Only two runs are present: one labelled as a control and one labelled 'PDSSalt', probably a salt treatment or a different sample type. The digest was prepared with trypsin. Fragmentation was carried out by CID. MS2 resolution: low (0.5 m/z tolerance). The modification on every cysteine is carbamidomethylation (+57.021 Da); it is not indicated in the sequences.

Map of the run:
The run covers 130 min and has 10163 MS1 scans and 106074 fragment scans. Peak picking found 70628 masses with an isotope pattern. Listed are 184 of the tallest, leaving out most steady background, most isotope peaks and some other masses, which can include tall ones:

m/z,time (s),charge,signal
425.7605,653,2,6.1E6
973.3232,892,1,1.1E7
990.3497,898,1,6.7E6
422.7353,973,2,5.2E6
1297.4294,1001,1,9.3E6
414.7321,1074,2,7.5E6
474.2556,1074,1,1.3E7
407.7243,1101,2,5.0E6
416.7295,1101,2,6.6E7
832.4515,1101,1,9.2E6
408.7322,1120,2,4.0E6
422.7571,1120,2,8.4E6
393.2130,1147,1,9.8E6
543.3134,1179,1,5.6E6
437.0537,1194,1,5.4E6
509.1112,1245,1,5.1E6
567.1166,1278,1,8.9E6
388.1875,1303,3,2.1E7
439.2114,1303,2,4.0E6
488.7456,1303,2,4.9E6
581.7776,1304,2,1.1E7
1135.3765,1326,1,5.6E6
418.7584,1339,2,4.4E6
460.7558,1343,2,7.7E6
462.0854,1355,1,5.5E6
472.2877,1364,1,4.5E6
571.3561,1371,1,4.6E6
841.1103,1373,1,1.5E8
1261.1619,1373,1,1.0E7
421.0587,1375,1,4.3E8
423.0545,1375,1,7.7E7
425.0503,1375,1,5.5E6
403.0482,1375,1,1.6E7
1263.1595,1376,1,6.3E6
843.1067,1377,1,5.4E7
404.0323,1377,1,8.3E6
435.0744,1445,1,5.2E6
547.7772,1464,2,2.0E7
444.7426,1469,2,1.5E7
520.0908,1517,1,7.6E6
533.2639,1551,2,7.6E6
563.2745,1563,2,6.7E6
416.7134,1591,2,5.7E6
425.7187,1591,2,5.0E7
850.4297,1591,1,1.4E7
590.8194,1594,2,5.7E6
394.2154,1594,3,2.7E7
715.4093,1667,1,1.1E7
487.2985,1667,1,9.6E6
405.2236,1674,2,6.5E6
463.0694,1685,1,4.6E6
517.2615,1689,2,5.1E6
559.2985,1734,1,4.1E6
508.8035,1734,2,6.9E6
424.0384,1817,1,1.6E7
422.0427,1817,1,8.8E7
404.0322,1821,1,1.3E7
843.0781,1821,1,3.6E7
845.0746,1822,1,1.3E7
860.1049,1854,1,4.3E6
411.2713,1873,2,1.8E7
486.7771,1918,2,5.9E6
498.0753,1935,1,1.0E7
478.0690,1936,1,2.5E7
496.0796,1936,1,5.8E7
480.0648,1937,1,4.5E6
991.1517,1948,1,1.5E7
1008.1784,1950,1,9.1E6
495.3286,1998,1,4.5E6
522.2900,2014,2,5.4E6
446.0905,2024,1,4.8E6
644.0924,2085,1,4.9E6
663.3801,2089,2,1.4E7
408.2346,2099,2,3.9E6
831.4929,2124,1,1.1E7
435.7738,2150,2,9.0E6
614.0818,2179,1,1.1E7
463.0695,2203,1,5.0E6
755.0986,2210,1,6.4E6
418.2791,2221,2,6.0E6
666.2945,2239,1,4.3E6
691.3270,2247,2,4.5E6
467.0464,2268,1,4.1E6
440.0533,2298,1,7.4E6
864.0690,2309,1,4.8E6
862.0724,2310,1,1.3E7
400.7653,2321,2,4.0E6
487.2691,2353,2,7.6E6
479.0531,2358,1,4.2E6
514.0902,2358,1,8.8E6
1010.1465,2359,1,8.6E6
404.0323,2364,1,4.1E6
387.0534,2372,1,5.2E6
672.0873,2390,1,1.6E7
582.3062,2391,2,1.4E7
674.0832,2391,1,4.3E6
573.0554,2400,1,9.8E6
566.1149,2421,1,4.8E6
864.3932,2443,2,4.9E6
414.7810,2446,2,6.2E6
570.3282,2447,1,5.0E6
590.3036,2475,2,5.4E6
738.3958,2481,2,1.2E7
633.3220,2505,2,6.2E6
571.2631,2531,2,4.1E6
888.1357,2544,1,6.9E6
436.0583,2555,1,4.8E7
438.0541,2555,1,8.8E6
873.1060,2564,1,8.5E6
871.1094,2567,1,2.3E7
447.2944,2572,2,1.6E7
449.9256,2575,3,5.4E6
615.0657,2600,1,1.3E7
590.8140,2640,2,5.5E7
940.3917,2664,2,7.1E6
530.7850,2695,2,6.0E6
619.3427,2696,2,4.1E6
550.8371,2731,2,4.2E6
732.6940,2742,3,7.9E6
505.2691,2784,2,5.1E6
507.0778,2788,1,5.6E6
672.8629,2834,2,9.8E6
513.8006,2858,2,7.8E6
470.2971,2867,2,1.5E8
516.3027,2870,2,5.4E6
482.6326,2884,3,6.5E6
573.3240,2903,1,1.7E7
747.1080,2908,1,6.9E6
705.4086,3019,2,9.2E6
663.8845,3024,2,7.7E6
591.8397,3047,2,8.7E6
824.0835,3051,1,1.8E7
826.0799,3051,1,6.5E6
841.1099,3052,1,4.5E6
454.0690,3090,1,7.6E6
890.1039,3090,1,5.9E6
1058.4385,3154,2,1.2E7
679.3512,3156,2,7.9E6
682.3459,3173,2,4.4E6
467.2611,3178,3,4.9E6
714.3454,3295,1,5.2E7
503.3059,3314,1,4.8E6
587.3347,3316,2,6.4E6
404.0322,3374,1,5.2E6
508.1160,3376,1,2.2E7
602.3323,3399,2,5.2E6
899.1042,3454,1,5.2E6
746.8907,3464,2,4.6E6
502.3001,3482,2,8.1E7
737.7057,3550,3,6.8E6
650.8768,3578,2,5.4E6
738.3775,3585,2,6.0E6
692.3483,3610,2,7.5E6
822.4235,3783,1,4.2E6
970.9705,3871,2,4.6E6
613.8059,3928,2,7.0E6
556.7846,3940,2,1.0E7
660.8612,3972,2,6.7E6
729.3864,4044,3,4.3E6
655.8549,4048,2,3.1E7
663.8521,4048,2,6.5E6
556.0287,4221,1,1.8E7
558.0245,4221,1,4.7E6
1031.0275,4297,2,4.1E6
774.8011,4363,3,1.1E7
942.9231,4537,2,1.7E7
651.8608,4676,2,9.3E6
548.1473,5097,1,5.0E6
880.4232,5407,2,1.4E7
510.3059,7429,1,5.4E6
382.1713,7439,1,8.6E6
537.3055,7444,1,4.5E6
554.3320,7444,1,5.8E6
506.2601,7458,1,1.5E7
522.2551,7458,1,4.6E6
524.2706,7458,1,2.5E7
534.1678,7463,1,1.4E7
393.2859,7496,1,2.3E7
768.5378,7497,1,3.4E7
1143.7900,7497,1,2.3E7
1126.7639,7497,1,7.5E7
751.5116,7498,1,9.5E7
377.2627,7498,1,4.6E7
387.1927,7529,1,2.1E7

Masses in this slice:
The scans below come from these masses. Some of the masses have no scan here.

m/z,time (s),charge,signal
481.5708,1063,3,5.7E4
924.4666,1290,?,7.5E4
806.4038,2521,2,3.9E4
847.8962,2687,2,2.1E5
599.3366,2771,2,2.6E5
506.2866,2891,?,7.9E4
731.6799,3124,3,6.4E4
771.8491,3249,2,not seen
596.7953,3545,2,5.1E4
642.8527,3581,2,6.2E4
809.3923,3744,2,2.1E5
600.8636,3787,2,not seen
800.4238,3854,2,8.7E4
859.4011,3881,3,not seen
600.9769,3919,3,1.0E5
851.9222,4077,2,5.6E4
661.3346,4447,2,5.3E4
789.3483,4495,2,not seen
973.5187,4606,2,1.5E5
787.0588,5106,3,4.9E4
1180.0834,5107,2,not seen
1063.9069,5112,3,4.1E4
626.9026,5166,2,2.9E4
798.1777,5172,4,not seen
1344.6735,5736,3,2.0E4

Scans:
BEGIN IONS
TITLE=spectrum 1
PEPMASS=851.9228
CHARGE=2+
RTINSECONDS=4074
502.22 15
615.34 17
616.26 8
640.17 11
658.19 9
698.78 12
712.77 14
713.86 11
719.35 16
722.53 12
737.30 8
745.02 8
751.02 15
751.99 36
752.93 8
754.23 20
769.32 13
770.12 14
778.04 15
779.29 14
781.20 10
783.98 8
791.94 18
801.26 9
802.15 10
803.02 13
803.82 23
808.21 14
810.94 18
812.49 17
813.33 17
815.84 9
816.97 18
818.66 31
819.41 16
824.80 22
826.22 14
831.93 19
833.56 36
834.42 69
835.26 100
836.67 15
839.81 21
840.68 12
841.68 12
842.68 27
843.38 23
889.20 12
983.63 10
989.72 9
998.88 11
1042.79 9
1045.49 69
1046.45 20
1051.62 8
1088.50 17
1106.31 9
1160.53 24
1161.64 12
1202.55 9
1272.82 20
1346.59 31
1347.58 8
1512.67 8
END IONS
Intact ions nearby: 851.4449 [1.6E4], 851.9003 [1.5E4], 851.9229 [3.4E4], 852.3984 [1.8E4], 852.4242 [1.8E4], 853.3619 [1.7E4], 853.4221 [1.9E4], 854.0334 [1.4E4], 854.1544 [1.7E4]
Annotation:
- 502.22: y5
- 615.34: y6
- 616.26: y6 iso1
- 640.17: b7-H2O
- 658.19: b7
- 737.30: b8-H2O
- 751.99: y15 2+
- 835.26: y8
- 1045.49: y10
- 1046.45: y10 iso1
- 1088.50: b11
- 1160.53: y11
- 1161.64: y11 iso1
- 1346.59: y13
- 1347.58: y13 iso1
Sequence: AEGVGEDPLGYLANAAR
Est. probability: 99%

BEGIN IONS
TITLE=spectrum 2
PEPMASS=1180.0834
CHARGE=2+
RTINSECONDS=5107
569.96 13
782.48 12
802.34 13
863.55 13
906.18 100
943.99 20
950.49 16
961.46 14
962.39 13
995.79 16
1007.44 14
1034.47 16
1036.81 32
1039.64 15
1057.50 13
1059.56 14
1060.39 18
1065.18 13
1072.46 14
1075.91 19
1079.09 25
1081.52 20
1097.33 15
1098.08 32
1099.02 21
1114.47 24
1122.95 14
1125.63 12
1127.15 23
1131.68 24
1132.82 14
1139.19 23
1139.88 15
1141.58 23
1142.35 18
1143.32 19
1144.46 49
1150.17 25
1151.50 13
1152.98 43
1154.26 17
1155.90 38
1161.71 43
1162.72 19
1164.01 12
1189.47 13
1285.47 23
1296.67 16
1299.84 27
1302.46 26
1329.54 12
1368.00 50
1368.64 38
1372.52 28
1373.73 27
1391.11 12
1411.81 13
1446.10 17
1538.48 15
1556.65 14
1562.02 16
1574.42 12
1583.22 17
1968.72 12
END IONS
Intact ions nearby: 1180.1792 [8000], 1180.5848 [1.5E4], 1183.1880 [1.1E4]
Annotation:
- 1039.64: b11-H2O
- 1057.50: b11
- 1059.56: y20 2+
- 1060.39: y9
- 1189.47: y10
- 1299.84: b13
- 1302.46: y11
- 1411.81: b14-NH3
- 1562.02: y14
Sequence: LQSALADVTSAIEELNEQGQDK
Est. probability: 90%

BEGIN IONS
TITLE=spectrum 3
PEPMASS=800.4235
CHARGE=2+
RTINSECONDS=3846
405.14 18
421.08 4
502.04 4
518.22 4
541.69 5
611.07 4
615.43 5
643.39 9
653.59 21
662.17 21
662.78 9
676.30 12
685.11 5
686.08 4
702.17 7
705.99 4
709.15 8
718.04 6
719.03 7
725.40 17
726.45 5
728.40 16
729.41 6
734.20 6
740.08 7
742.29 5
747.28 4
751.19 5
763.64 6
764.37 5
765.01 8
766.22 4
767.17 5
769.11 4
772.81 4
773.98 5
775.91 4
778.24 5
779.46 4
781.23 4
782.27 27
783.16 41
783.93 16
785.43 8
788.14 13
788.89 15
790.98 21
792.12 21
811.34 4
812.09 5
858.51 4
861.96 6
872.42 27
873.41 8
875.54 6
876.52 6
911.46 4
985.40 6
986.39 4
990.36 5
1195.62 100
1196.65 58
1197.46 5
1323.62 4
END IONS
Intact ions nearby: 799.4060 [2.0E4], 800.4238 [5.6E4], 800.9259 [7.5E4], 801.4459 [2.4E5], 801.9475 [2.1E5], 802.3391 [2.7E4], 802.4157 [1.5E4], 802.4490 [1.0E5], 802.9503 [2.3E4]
Annotation:
- 405.14: b3
- 615.43: b5
- 662.78: y11 2+
- 725.40: y6
- 726.45: y6 iso1
- 728.40: b6
- 729.41: b6 iso1
- 858.51: b7-NH3
- 872.42: y7
- 873.41: y7 iso1
- 875.54: b7
- 985.40: y8
- 986.39: y8 iso1
- 1195.62: y10
- 1196.65: y10 iso1
- 1323.62: y11
Sequence: YLQPIIFNTYEAK
Est. probability: 99%

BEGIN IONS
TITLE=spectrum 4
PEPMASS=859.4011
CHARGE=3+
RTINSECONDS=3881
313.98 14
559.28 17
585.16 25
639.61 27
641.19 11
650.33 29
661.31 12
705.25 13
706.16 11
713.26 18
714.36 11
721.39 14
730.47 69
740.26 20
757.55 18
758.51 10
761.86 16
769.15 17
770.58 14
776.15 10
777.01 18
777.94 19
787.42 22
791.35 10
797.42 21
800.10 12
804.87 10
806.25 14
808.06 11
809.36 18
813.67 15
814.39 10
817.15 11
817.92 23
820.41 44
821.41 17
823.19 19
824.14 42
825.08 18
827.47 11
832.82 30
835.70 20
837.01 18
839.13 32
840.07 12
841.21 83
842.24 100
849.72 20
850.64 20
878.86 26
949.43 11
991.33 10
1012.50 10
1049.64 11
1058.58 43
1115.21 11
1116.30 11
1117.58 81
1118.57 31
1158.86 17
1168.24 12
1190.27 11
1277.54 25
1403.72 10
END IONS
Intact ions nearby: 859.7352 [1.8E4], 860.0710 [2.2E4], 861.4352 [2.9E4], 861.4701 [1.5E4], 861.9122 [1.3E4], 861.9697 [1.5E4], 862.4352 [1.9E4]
Annotation:
- 559.28: y11 2+
- 639.61: y12 2+
- 650.33: b12 2+
- 705.25: y13 2+ or y7-H2O
- 721.39: b13-H2O 2+
- 730.47: b13 2+
- 740.26: y14 2+
- 814.39: b15 2+
- 820.41: y8
- 821.41: y8 iso1
- 832.82: y16 2+
- 878.86: b16 2+
- 949.43: y9
- 1049.64: b19-H2O 2+
- 1058.58: b19 2+
- 1115.21: b20 2+
- 1117.58: y11
- 1118.57: y11 iso1
- 1158.86: b21 2+
- 1277.54: y12
Sequence: GHQENAEFALAMCPAEPYVLSGGK
Est. probability: 90%

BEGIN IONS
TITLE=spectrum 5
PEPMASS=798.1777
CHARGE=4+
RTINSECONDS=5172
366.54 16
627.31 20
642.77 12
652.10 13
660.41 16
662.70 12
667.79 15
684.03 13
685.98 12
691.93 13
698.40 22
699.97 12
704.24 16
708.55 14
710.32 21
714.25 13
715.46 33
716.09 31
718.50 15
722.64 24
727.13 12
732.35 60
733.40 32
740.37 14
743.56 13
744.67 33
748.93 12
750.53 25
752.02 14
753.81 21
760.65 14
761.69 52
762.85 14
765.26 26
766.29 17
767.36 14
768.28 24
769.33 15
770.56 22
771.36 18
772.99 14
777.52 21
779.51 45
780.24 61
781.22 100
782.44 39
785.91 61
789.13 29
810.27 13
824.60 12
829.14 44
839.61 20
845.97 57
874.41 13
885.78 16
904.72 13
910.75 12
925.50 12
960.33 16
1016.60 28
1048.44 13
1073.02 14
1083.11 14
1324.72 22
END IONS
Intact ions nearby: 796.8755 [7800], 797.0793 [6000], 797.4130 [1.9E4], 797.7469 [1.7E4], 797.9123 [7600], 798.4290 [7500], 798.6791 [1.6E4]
Annotation:
- 685.98: y14 2+
- 710.32: b14 2+
- 732.35: y8
- 733.40: y8 iso1
- 750.53: y15 2+
- 753.81: b15 2+
- 785.91: y16 2+
- 845.97: b17 2+
- 910.75: b18 2+
- 960.33: y10
Sequence: IVLAASGVDHDELVSIAEPLLSDIPTATGTGK
Est. probability: 90%

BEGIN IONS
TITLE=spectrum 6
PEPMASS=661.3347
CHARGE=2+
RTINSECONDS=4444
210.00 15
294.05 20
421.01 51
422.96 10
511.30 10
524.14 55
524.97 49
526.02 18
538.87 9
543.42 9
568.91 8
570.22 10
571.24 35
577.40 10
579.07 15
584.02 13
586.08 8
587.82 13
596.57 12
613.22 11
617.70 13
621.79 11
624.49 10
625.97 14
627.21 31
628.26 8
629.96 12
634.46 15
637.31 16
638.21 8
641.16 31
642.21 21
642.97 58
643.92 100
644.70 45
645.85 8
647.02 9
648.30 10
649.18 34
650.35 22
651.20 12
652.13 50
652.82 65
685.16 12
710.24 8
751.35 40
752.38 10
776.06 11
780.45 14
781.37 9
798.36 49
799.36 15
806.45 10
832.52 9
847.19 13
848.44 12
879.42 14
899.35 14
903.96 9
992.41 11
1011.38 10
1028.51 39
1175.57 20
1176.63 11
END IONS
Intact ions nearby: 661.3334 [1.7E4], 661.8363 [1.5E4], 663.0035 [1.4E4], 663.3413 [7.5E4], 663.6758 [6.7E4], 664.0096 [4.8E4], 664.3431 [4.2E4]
Annotation:
- 294.05: y2
- 524.14: y4
- 571.24: b5
- 637.31: y5
- 638.21: y5 iso1
- 652.13: p-H2O 2+
- 751.35: y6
- 752.38: y6 iso1
- 780.45: b7-H2O
- 798.36: b7
- 799.36: b7 iso1
- 879.42: y7
- 899.35: b8
- 992.41: y8
- 1011.38: b9-NH3
- 1028.51: b9
- 1175.57: b10
- 1176.63: b10 iso1
Sequence: SEILQNLTEFQ
Est. probability: 99%

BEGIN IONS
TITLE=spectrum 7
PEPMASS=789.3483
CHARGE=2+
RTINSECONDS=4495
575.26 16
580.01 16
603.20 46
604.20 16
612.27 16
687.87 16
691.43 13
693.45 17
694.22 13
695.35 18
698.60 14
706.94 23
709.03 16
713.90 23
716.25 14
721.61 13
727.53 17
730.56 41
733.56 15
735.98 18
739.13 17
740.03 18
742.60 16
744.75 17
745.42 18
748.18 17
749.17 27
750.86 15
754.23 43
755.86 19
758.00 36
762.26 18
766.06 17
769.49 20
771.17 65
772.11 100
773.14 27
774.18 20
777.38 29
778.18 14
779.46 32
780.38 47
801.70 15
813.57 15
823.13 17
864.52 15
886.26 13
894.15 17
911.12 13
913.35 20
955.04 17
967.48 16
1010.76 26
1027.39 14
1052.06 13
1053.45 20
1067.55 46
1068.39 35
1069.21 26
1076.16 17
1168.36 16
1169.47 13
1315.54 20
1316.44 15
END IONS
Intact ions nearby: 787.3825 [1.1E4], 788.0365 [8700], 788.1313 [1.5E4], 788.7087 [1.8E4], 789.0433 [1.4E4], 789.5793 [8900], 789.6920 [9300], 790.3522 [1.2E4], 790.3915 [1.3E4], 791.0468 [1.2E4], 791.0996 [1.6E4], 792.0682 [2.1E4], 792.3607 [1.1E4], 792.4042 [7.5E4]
Annotation:
- 612.27: b5
- 740.03: y11 2+
- 913.35: b7
- 1053.45: y8
- 1168.36: y9
- 1169.47: y9 iso1
- 1315.54: y10
- 1316.44: y10 iso1
Sequence: VYFDSWDEFVDR
Est. probability: 90%

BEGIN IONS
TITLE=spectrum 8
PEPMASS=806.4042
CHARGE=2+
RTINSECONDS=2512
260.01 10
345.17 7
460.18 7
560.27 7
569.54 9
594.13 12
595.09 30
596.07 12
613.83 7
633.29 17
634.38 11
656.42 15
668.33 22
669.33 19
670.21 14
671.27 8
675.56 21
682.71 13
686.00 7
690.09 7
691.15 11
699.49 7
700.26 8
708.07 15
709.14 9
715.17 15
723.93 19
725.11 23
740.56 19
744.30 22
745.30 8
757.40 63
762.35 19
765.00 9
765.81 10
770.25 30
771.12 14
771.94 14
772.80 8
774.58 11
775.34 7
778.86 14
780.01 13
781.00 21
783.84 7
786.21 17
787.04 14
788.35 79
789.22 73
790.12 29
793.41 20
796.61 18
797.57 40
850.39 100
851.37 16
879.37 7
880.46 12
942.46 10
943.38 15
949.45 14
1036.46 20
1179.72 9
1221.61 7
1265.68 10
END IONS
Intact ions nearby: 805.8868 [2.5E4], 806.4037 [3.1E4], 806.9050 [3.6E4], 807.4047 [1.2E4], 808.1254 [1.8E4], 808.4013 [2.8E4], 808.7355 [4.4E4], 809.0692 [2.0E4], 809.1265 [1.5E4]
Annotation:
- 675.56: y13 2+
- 744.30: b7-H2O
- 762.35: b7
- 793.41: y7
- 797.57: p-H2O 2+
- 850.39: y8
- 851.37: y8 iso1
- 949.45: y9
- 1036.46: y10
- 1221.61: y12
- 1265.68: b12
Sequence: VYQGQSVGPTTFEAK
Est. probability: 99%

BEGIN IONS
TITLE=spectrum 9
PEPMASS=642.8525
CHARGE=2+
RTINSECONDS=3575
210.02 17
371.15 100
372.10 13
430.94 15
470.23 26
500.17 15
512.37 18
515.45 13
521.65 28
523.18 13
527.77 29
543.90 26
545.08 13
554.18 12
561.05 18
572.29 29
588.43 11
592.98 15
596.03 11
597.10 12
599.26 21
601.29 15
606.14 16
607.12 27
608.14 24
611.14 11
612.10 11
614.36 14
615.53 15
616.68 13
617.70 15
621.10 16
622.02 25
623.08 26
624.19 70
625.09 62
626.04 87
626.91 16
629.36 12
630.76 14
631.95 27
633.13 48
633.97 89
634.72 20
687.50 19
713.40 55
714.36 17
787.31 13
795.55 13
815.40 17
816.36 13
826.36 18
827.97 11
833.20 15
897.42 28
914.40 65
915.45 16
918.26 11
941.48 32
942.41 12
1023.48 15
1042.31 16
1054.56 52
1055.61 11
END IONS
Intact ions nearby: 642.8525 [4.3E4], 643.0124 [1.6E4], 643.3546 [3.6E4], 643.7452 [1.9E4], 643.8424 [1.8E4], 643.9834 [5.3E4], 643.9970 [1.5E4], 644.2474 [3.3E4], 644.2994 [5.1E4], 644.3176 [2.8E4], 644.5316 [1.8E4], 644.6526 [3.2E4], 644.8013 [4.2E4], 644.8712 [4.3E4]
Annotation:
- 371.15: y3
- 372.10: y3 iso1
- 470.23: y4
- 527.77: y9 2+
- 554.18: b5-H2O
- 572.29: b5
- 599.26: y5
- 633.97: p-H2O 2+
- 713.40: y6
- 714.36: y6 iso1
- 815.40: b7
- 826.36: y7
- 897.42: b8-NH3
- 914.40: b8
- 915.45: b8 iso1
- 941.48: y8
- 942.41: y8 iso1
- 1054.56: y9
- 1055.61: y9 iso1
Sequence: VMLDLNEVPVR
Est. probability: 99%

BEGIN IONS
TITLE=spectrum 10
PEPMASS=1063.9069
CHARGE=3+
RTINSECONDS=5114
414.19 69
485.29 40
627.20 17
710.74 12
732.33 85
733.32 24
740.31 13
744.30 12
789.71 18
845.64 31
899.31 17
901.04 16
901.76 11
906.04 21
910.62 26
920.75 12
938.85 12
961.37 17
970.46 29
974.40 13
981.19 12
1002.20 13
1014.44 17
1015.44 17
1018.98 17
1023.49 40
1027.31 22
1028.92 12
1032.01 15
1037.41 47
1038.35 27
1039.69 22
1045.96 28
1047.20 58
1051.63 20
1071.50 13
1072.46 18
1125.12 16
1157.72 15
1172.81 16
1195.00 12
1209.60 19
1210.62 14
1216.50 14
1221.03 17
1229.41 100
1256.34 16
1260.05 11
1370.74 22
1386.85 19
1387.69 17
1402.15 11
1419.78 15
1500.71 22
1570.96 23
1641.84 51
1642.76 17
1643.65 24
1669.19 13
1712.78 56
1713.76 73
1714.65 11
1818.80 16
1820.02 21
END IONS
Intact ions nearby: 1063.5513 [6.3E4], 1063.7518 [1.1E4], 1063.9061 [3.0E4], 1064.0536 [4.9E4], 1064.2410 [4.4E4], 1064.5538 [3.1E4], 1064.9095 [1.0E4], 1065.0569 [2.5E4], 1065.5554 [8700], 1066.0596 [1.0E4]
Annotation:
- 732.33: y8
- 733.32: y8 iso1
- 845.64: b17 2+ or y9
- 901.04: b18-H2O 2+
- 1015.44: b20 2+
- 1047.20: y11
- 1071.50: b21 2+
- 1172.81: b23 2+
- 1229.41: b24 2+
- 1370.74: y14
- 1570.96: y16
- 1818.80: b18
Sequence: IVLAASGVDHNELVSIAEPLLSDIPTATGTGK via the M+1 peak
Est. probability: 50%
Other candidates: IVLAASGVDHDELVSIAEPLLSDIPTATGTGK, probability 10%
Different peptides fit this precursor.

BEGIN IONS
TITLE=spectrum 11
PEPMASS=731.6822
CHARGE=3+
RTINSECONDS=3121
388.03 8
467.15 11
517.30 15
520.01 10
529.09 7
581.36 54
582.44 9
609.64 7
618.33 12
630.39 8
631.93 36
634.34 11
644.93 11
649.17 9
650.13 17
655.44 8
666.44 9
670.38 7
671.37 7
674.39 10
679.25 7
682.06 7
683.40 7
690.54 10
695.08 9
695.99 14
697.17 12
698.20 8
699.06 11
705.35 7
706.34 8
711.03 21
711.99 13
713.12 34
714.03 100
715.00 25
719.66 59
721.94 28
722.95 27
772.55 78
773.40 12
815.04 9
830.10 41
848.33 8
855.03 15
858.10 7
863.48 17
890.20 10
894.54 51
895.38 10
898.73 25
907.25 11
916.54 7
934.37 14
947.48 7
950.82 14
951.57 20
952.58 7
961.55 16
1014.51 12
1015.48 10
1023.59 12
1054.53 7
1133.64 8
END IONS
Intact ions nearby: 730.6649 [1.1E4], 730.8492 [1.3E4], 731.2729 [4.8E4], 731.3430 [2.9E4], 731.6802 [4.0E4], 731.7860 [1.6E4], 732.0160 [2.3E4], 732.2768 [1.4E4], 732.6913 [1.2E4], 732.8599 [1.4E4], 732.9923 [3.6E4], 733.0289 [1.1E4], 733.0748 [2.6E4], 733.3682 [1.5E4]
Annotation:
- 581.36: y10 2+
- 650.13: b5
- 666.44: y12 2+
- 772.55: y14 2+
- 830.10: y15 2+
- 894.54: y16 2+
- 961.55: b17 2+
Sequence: EYIEDPDAVKPEGYDSIPR
Est. probability: 99%

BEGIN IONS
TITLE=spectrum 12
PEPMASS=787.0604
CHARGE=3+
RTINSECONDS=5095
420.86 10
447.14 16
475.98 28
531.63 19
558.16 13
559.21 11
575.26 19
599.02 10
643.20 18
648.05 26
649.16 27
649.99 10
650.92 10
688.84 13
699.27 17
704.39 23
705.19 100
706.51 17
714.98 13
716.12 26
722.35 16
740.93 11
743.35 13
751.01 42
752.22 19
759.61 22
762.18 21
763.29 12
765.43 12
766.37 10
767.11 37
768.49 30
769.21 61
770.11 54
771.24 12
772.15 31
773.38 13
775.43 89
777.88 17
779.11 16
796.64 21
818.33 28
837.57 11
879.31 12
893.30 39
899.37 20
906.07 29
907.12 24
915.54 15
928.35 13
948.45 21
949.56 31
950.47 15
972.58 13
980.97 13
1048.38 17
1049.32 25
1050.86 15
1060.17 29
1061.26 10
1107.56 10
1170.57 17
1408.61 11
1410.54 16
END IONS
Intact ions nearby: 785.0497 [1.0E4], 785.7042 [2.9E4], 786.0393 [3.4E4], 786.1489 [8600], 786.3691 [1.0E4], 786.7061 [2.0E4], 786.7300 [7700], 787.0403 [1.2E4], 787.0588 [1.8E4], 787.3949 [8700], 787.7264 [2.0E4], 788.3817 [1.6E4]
Annotation:
- 447.14: y4
- 558.16: y5-NH3
- 575.26: y5
- 699.27: b7
- 704.39: y6
- 714.98: b14 2+
- 818.33: y7
- 893.30: b17 2+
- 899.37: b9
- 980.97: y18 2+
- 1170.57: b12
Sequence: LQSALADVTSAIEELNEQGQDK
Est. probability: 90%

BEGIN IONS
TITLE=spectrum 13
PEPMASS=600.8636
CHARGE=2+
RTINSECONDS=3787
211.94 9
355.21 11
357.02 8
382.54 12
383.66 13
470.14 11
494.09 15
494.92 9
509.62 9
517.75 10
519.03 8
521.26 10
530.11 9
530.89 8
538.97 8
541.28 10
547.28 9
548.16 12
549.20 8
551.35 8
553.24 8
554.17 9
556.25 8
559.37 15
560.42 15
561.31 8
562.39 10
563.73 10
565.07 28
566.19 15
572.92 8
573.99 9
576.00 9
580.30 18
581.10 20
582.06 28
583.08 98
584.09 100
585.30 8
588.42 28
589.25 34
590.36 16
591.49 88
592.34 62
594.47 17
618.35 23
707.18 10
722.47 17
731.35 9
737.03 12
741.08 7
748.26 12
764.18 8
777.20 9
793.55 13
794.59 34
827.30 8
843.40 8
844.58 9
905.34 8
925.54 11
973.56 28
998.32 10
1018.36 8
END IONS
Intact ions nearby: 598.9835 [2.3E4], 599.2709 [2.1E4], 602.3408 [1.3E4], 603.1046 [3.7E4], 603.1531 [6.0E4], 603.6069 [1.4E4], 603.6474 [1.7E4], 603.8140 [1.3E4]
Annotation:
- 357.02: b3
- 470.14: b4
- 551.35: y10 2+
- 583.08: b5
- 591.49: p-H2O 2+
- 618.35: y6
- 731.35: y7
- 827.30: y8-NH3
- 844.58: y8
- 973.56: y9
Sequence: VQELLGTLLSK
Est. probability: 90%

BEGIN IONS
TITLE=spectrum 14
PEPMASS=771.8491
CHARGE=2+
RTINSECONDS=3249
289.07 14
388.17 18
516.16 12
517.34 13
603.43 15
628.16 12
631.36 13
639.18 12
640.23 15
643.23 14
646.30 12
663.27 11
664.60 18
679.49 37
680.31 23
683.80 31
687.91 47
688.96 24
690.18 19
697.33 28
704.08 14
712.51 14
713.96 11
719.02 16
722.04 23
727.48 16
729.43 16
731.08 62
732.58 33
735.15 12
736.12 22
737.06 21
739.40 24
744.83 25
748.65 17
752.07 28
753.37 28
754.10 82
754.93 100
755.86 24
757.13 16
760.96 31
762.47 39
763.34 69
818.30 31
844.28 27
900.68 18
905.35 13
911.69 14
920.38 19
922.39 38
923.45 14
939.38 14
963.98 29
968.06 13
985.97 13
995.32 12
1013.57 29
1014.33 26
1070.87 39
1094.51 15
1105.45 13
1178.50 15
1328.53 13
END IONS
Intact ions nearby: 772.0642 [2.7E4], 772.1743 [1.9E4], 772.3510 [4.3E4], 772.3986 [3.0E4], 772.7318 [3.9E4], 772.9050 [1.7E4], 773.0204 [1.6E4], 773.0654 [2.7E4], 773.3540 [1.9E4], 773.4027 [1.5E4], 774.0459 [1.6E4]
Annotation:
- 289.07: y2
- 516.16: y4
- 603.43: y5
- 679.49: b6
- 732.58: y6
- 762.47: p-H2O 2+
- 939.38: b8
Sequence: LTFSDDMESNLNR via the M+1 peak
Est. probability: 60%

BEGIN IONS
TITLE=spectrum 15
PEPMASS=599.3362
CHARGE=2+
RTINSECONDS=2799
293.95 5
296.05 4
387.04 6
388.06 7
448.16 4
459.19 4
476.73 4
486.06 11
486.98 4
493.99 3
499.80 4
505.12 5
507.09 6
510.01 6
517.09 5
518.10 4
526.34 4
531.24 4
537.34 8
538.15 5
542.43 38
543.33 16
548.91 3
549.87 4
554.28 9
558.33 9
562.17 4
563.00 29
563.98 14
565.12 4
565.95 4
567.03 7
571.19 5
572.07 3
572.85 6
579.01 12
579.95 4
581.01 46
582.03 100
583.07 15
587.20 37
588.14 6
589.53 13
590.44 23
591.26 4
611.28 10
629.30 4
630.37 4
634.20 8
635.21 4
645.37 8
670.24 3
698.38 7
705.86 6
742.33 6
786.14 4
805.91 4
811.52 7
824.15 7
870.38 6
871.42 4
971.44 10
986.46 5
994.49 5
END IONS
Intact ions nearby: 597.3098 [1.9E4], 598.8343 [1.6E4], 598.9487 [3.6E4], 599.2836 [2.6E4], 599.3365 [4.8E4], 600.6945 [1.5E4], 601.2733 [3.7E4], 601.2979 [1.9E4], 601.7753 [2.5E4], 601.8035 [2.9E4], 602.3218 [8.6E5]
Annotation:
- 486.06: y10 2+
- 537.34: y6-NH3
- 554.28: y6
- 587.20: b5
- 588.14: b5 iso1
- 590.44: p-H2O 2+
- 611.28: y7
- 698.38: y8
- 971.44: y10
- 994.49: b10
Sequence: IICLSGPPGVGK
Est. probability: 99%

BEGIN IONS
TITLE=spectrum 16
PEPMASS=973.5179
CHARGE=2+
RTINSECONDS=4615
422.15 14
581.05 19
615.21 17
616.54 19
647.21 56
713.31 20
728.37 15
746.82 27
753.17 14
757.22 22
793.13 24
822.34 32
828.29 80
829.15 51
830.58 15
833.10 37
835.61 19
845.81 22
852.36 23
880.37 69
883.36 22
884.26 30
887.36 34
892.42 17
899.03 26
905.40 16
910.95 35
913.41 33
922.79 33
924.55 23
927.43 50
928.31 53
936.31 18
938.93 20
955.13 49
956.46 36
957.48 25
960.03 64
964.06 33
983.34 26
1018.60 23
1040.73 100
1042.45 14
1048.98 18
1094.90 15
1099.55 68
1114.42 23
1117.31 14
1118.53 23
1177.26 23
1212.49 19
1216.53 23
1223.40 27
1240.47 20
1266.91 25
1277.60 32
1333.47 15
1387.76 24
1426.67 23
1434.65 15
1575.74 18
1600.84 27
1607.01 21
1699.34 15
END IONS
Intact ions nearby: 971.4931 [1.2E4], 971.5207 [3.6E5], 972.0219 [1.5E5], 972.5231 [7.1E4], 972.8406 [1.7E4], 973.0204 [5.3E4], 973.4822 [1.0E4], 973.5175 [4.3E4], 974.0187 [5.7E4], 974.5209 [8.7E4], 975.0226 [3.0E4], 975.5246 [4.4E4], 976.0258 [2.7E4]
Annotation: none made
Sequence: not identified

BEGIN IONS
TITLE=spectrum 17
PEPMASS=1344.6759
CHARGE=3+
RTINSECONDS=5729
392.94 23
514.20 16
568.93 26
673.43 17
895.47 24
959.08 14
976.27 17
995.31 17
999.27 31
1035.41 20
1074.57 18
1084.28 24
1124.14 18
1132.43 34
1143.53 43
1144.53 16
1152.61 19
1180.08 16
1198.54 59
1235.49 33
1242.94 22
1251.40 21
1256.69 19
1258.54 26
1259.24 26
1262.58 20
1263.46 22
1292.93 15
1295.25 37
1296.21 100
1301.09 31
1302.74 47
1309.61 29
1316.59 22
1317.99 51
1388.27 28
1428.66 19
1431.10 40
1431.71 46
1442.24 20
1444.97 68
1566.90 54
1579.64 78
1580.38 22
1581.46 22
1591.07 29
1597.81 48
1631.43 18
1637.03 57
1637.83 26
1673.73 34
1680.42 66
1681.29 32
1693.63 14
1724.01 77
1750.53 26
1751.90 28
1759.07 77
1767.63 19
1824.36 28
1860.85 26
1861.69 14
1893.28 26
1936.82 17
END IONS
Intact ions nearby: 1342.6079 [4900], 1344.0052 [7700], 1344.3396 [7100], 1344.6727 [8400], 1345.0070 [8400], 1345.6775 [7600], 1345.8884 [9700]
Annotation: none made
Sequence: none found

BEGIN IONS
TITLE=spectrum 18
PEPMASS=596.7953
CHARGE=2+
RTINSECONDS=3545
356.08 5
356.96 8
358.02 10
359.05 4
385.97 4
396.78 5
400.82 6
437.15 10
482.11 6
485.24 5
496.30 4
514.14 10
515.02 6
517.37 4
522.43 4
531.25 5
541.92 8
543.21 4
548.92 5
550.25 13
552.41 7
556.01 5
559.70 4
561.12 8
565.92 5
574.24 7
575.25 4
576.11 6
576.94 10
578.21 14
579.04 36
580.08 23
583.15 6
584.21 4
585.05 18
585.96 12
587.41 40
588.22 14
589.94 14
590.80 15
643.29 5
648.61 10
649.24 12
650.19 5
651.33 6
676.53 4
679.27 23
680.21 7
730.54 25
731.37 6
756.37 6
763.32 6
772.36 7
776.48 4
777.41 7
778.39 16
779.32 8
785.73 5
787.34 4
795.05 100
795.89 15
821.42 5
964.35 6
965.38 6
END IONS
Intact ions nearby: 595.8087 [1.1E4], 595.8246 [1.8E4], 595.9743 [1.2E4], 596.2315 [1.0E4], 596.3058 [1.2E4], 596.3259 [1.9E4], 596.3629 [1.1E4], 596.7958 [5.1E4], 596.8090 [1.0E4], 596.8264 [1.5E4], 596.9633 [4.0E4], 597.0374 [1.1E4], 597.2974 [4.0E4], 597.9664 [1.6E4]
Annotation:
- 437.15: y3
- 514.14: b5
- 550.25: y4
- 587.41: p-H2O 2+
- 643.29: b6
- 679.27: y5
- 680.21: y5 iso1
- 756.37: b7
- 778.39: y6
- 779.32: y6 iso1
- 964.35: y8
Sequence: LDDAVELFDR
Est. probability: 99%

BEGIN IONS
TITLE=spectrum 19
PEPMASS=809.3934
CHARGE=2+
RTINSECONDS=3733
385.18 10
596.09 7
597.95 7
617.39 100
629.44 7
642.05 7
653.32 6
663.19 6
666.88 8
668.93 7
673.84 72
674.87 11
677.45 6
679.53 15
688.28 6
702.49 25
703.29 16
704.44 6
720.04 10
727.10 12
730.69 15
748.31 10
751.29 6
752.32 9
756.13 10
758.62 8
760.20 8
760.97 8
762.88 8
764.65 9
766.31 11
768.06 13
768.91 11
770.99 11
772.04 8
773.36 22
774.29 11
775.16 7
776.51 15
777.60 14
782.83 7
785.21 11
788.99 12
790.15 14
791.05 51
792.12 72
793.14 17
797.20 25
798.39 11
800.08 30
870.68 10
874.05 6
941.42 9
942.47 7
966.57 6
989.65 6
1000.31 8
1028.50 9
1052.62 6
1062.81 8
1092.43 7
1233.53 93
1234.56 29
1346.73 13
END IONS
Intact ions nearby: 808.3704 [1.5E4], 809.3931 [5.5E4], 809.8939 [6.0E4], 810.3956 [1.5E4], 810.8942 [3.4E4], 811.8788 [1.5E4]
Annotation:
- 385.18: b4
- 617.39: y10 2+
- 629.44: b6
- 673.84: y11 2+
- 677.45: y5
- 730.69: y12 2+
- 748.31: y6
- 800.08: p-H2O 2+
- 870.68: b8
- 941.42: b9
- 989.65: y8
- 1052.62: b10-H2O
- 1233.53: y10
- 1234.56: y10 iso1
- 1346.73: y11
Sequence: SAILPM(ox)LQAEEDER
Est. probability: 98%

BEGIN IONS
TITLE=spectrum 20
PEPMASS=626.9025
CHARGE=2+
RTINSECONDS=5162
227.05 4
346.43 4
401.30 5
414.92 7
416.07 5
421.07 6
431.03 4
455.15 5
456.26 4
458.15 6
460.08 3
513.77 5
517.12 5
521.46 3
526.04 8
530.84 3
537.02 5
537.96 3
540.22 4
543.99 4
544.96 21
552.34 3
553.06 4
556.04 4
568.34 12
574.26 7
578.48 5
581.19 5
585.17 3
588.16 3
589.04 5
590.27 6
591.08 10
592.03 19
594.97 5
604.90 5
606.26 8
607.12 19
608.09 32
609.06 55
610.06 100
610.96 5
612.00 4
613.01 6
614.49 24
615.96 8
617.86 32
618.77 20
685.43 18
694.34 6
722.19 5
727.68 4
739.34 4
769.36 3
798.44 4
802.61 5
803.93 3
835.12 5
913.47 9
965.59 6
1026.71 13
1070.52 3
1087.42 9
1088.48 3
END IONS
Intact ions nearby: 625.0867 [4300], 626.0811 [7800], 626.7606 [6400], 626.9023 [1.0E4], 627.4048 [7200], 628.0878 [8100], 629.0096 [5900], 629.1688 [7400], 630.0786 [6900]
Annotation:
- 401.30: y3
- 513.77: y9 2+
- 568.34: b5
- 617.86: p-H2O 2+
- 685.43: y6
- 739.34: b7
- 798.44: y7
- 913.47: y8
- 965.59: b9
- 1026.71: y9
Sequence: LLLDLGNLILR
Est. probability: 99%

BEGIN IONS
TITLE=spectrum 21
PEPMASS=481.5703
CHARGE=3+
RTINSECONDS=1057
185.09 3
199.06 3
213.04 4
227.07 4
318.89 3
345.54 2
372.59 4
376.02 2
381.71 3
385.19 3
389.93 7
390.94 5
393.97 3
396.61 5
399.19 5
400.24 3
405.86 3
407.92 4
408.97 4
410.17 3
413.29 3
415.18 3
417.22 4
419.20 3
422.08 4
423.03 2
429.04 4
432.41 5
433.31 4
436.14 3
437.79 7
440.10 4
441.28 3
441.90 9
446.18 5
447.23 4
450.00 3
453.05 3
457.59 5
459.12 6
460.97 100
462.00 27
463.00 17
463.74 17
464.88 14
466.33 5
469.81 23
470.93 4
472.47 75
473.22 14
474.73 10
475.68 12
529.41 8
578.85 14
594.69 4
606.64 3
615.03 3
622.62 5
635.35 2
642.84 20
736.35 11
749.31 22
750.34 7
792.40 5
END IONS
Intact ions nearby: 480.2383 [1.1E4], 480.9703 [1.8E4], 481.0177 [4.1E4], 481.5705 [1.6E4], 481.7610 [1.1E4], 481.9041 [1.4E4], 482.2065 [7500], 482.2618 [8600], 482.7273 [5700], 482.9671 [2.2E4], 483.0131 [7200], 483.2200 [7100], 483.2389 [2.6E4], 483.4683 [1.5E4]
Annotation: none made
Sequence: unknown

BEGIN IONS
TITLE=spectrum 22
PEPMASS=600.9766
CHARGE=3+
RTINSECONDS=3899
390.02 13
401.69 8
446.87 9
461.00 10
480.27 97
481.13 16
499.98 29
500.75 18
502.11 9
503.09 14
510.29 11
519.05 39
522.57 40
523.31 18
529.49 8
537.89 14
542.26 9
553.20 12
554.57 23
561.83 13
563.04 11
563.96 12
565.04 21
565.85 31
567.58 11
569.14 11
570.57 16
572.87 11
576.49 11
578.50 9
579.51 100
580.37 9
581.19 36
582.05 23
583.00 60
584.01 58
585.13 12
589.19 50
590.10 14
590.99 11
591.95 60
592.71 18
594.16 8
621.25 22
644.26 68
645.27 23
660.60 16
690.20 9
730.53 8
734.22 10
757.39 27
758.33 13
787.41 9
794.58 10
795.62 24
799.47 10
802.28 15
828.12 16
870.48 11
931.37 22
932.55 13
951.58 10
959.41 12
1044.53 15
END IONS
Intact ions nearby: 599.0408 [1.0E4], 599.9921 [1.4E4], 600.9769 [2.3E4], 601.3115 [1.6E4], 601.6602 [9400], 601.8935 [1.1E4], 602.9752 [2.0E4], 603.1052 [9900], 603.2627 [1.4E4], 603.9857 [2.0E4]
Annotation:
- 401.69: b8 2+
- 503.09: b5
- 522.57: b10 2+
- 579.51: b11 2+
- 644.26: y5
- 645.27: y5 iso1
- 757.39: y6
- 758.33: y6 iso1
- 795.62: y14 2+
- 799.47: b14 2+
- 802.28: b8
- 828.12: b15 2+
- 870.48: y7
- 931.37: b9
- 932.55: b9 iso1
- 1044.53: b10
Sequence: NPPPPEGIEIIYNYGK
Est. probability: 90%

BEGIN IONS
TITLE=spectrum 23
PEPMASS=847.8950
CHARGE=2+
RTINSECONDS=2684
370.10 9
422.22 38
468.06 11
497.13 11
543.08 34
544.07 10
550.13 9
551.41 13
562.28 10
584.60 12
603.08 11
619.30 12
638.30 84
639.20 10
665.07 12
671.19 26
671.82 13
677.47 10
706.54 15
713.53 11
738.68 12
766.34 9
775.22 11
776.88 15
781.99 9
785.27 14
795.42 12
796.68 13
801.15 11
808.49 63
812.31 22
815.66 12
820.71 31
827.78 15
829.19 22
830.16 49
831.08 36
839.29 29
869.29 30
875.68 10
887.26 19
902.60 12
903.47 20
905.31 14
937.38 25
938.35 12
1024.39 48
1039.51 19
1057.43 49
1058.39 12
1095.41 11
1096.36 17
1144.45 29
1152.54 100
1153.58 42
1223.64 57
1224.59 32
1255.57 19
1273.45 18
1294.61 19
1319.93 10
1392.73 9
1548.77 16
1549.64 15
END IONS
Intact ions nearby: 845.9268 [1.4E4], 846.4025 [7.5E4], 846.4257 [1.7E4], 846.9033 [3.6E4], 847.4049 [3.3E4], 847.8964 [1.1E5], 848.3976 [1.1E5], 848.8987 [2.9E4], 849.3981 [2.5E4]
Annotation:
- 422.22: y3
- 543.08: b6
- 544.07: b6 iso1
- 638.30: y5
- 639.20: y5 iso1
- 671.19: b8
- 808.49: y7
- 812.31: y16 2+
- 869.29: b10-H2O
- 887.26: b10
- 937.38: y8
- 938.35: y8 iso1
- 1024.39: y9
- 1039.51: b12-H2O
- 1057.43: b12
- 1058.39: b12 iso1
- 1095.41: y10
- 1144.45: b13
- 1152.54: y11
- 1153.58: y11 iso1
- 1223.64: y12
- 1224.59: y12 iso1
- 1255.57: b14-H2O
- 1273.45: b14
- 1294.61: y13
- 1548.77: b16
- 1549.64: b16 iso1
Sequence: AEEAAAGASEGLSEFQK
Est. probability: 99%

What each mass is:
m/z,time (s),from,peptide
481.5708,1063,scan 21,no label
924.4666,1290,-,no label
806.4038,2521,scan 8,VYQGQSVGPTTFEAK
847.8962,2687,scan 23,AEEAAAGASEGLSEFQK
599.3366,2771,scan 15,IICLSGPPGVGK
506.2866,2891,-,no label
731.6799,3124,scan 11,EYIEDPDAVKPEGYDSIPR
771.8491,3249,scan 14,LTFSDDMESNLNR via the M+1 peak (uncertain)
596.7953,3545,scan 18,LDDAVELFDR
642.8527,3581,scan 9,VMLDLNEVPVR
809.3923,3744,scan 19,SAILPM(ox)LQAEEDER
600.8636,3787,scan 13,VQELLGTLLSK
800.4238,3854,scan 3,YLQPIIFNTYEAK
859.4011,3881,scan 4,GHQENAEFALAMCPAEPYVLSGGK
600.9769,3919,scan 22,NPPPPEGIEIIYNYGK
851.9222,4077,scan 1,AEGVGEDPLGYLANAAR
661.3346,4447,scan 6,SEILQNLTEFQ
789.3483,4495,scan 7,VYFDSWDEFVDR
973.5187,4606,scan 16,no label
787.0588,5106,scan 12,LQSALADVTSAIEELNEQGQDK
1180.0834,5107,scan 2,LQSALADVTSAIEELNEQGQDK
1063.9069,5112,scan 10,IVLAASGVDHNELVSIAEPLLSDIPTATGTGK via the M+1 peak (uncertain)
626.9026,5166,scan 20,LLLDLGNLILR
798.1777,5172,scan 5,IVLAASGVDHDELVSIAEPLLSDIPTATGTGK
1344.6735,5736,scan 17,no label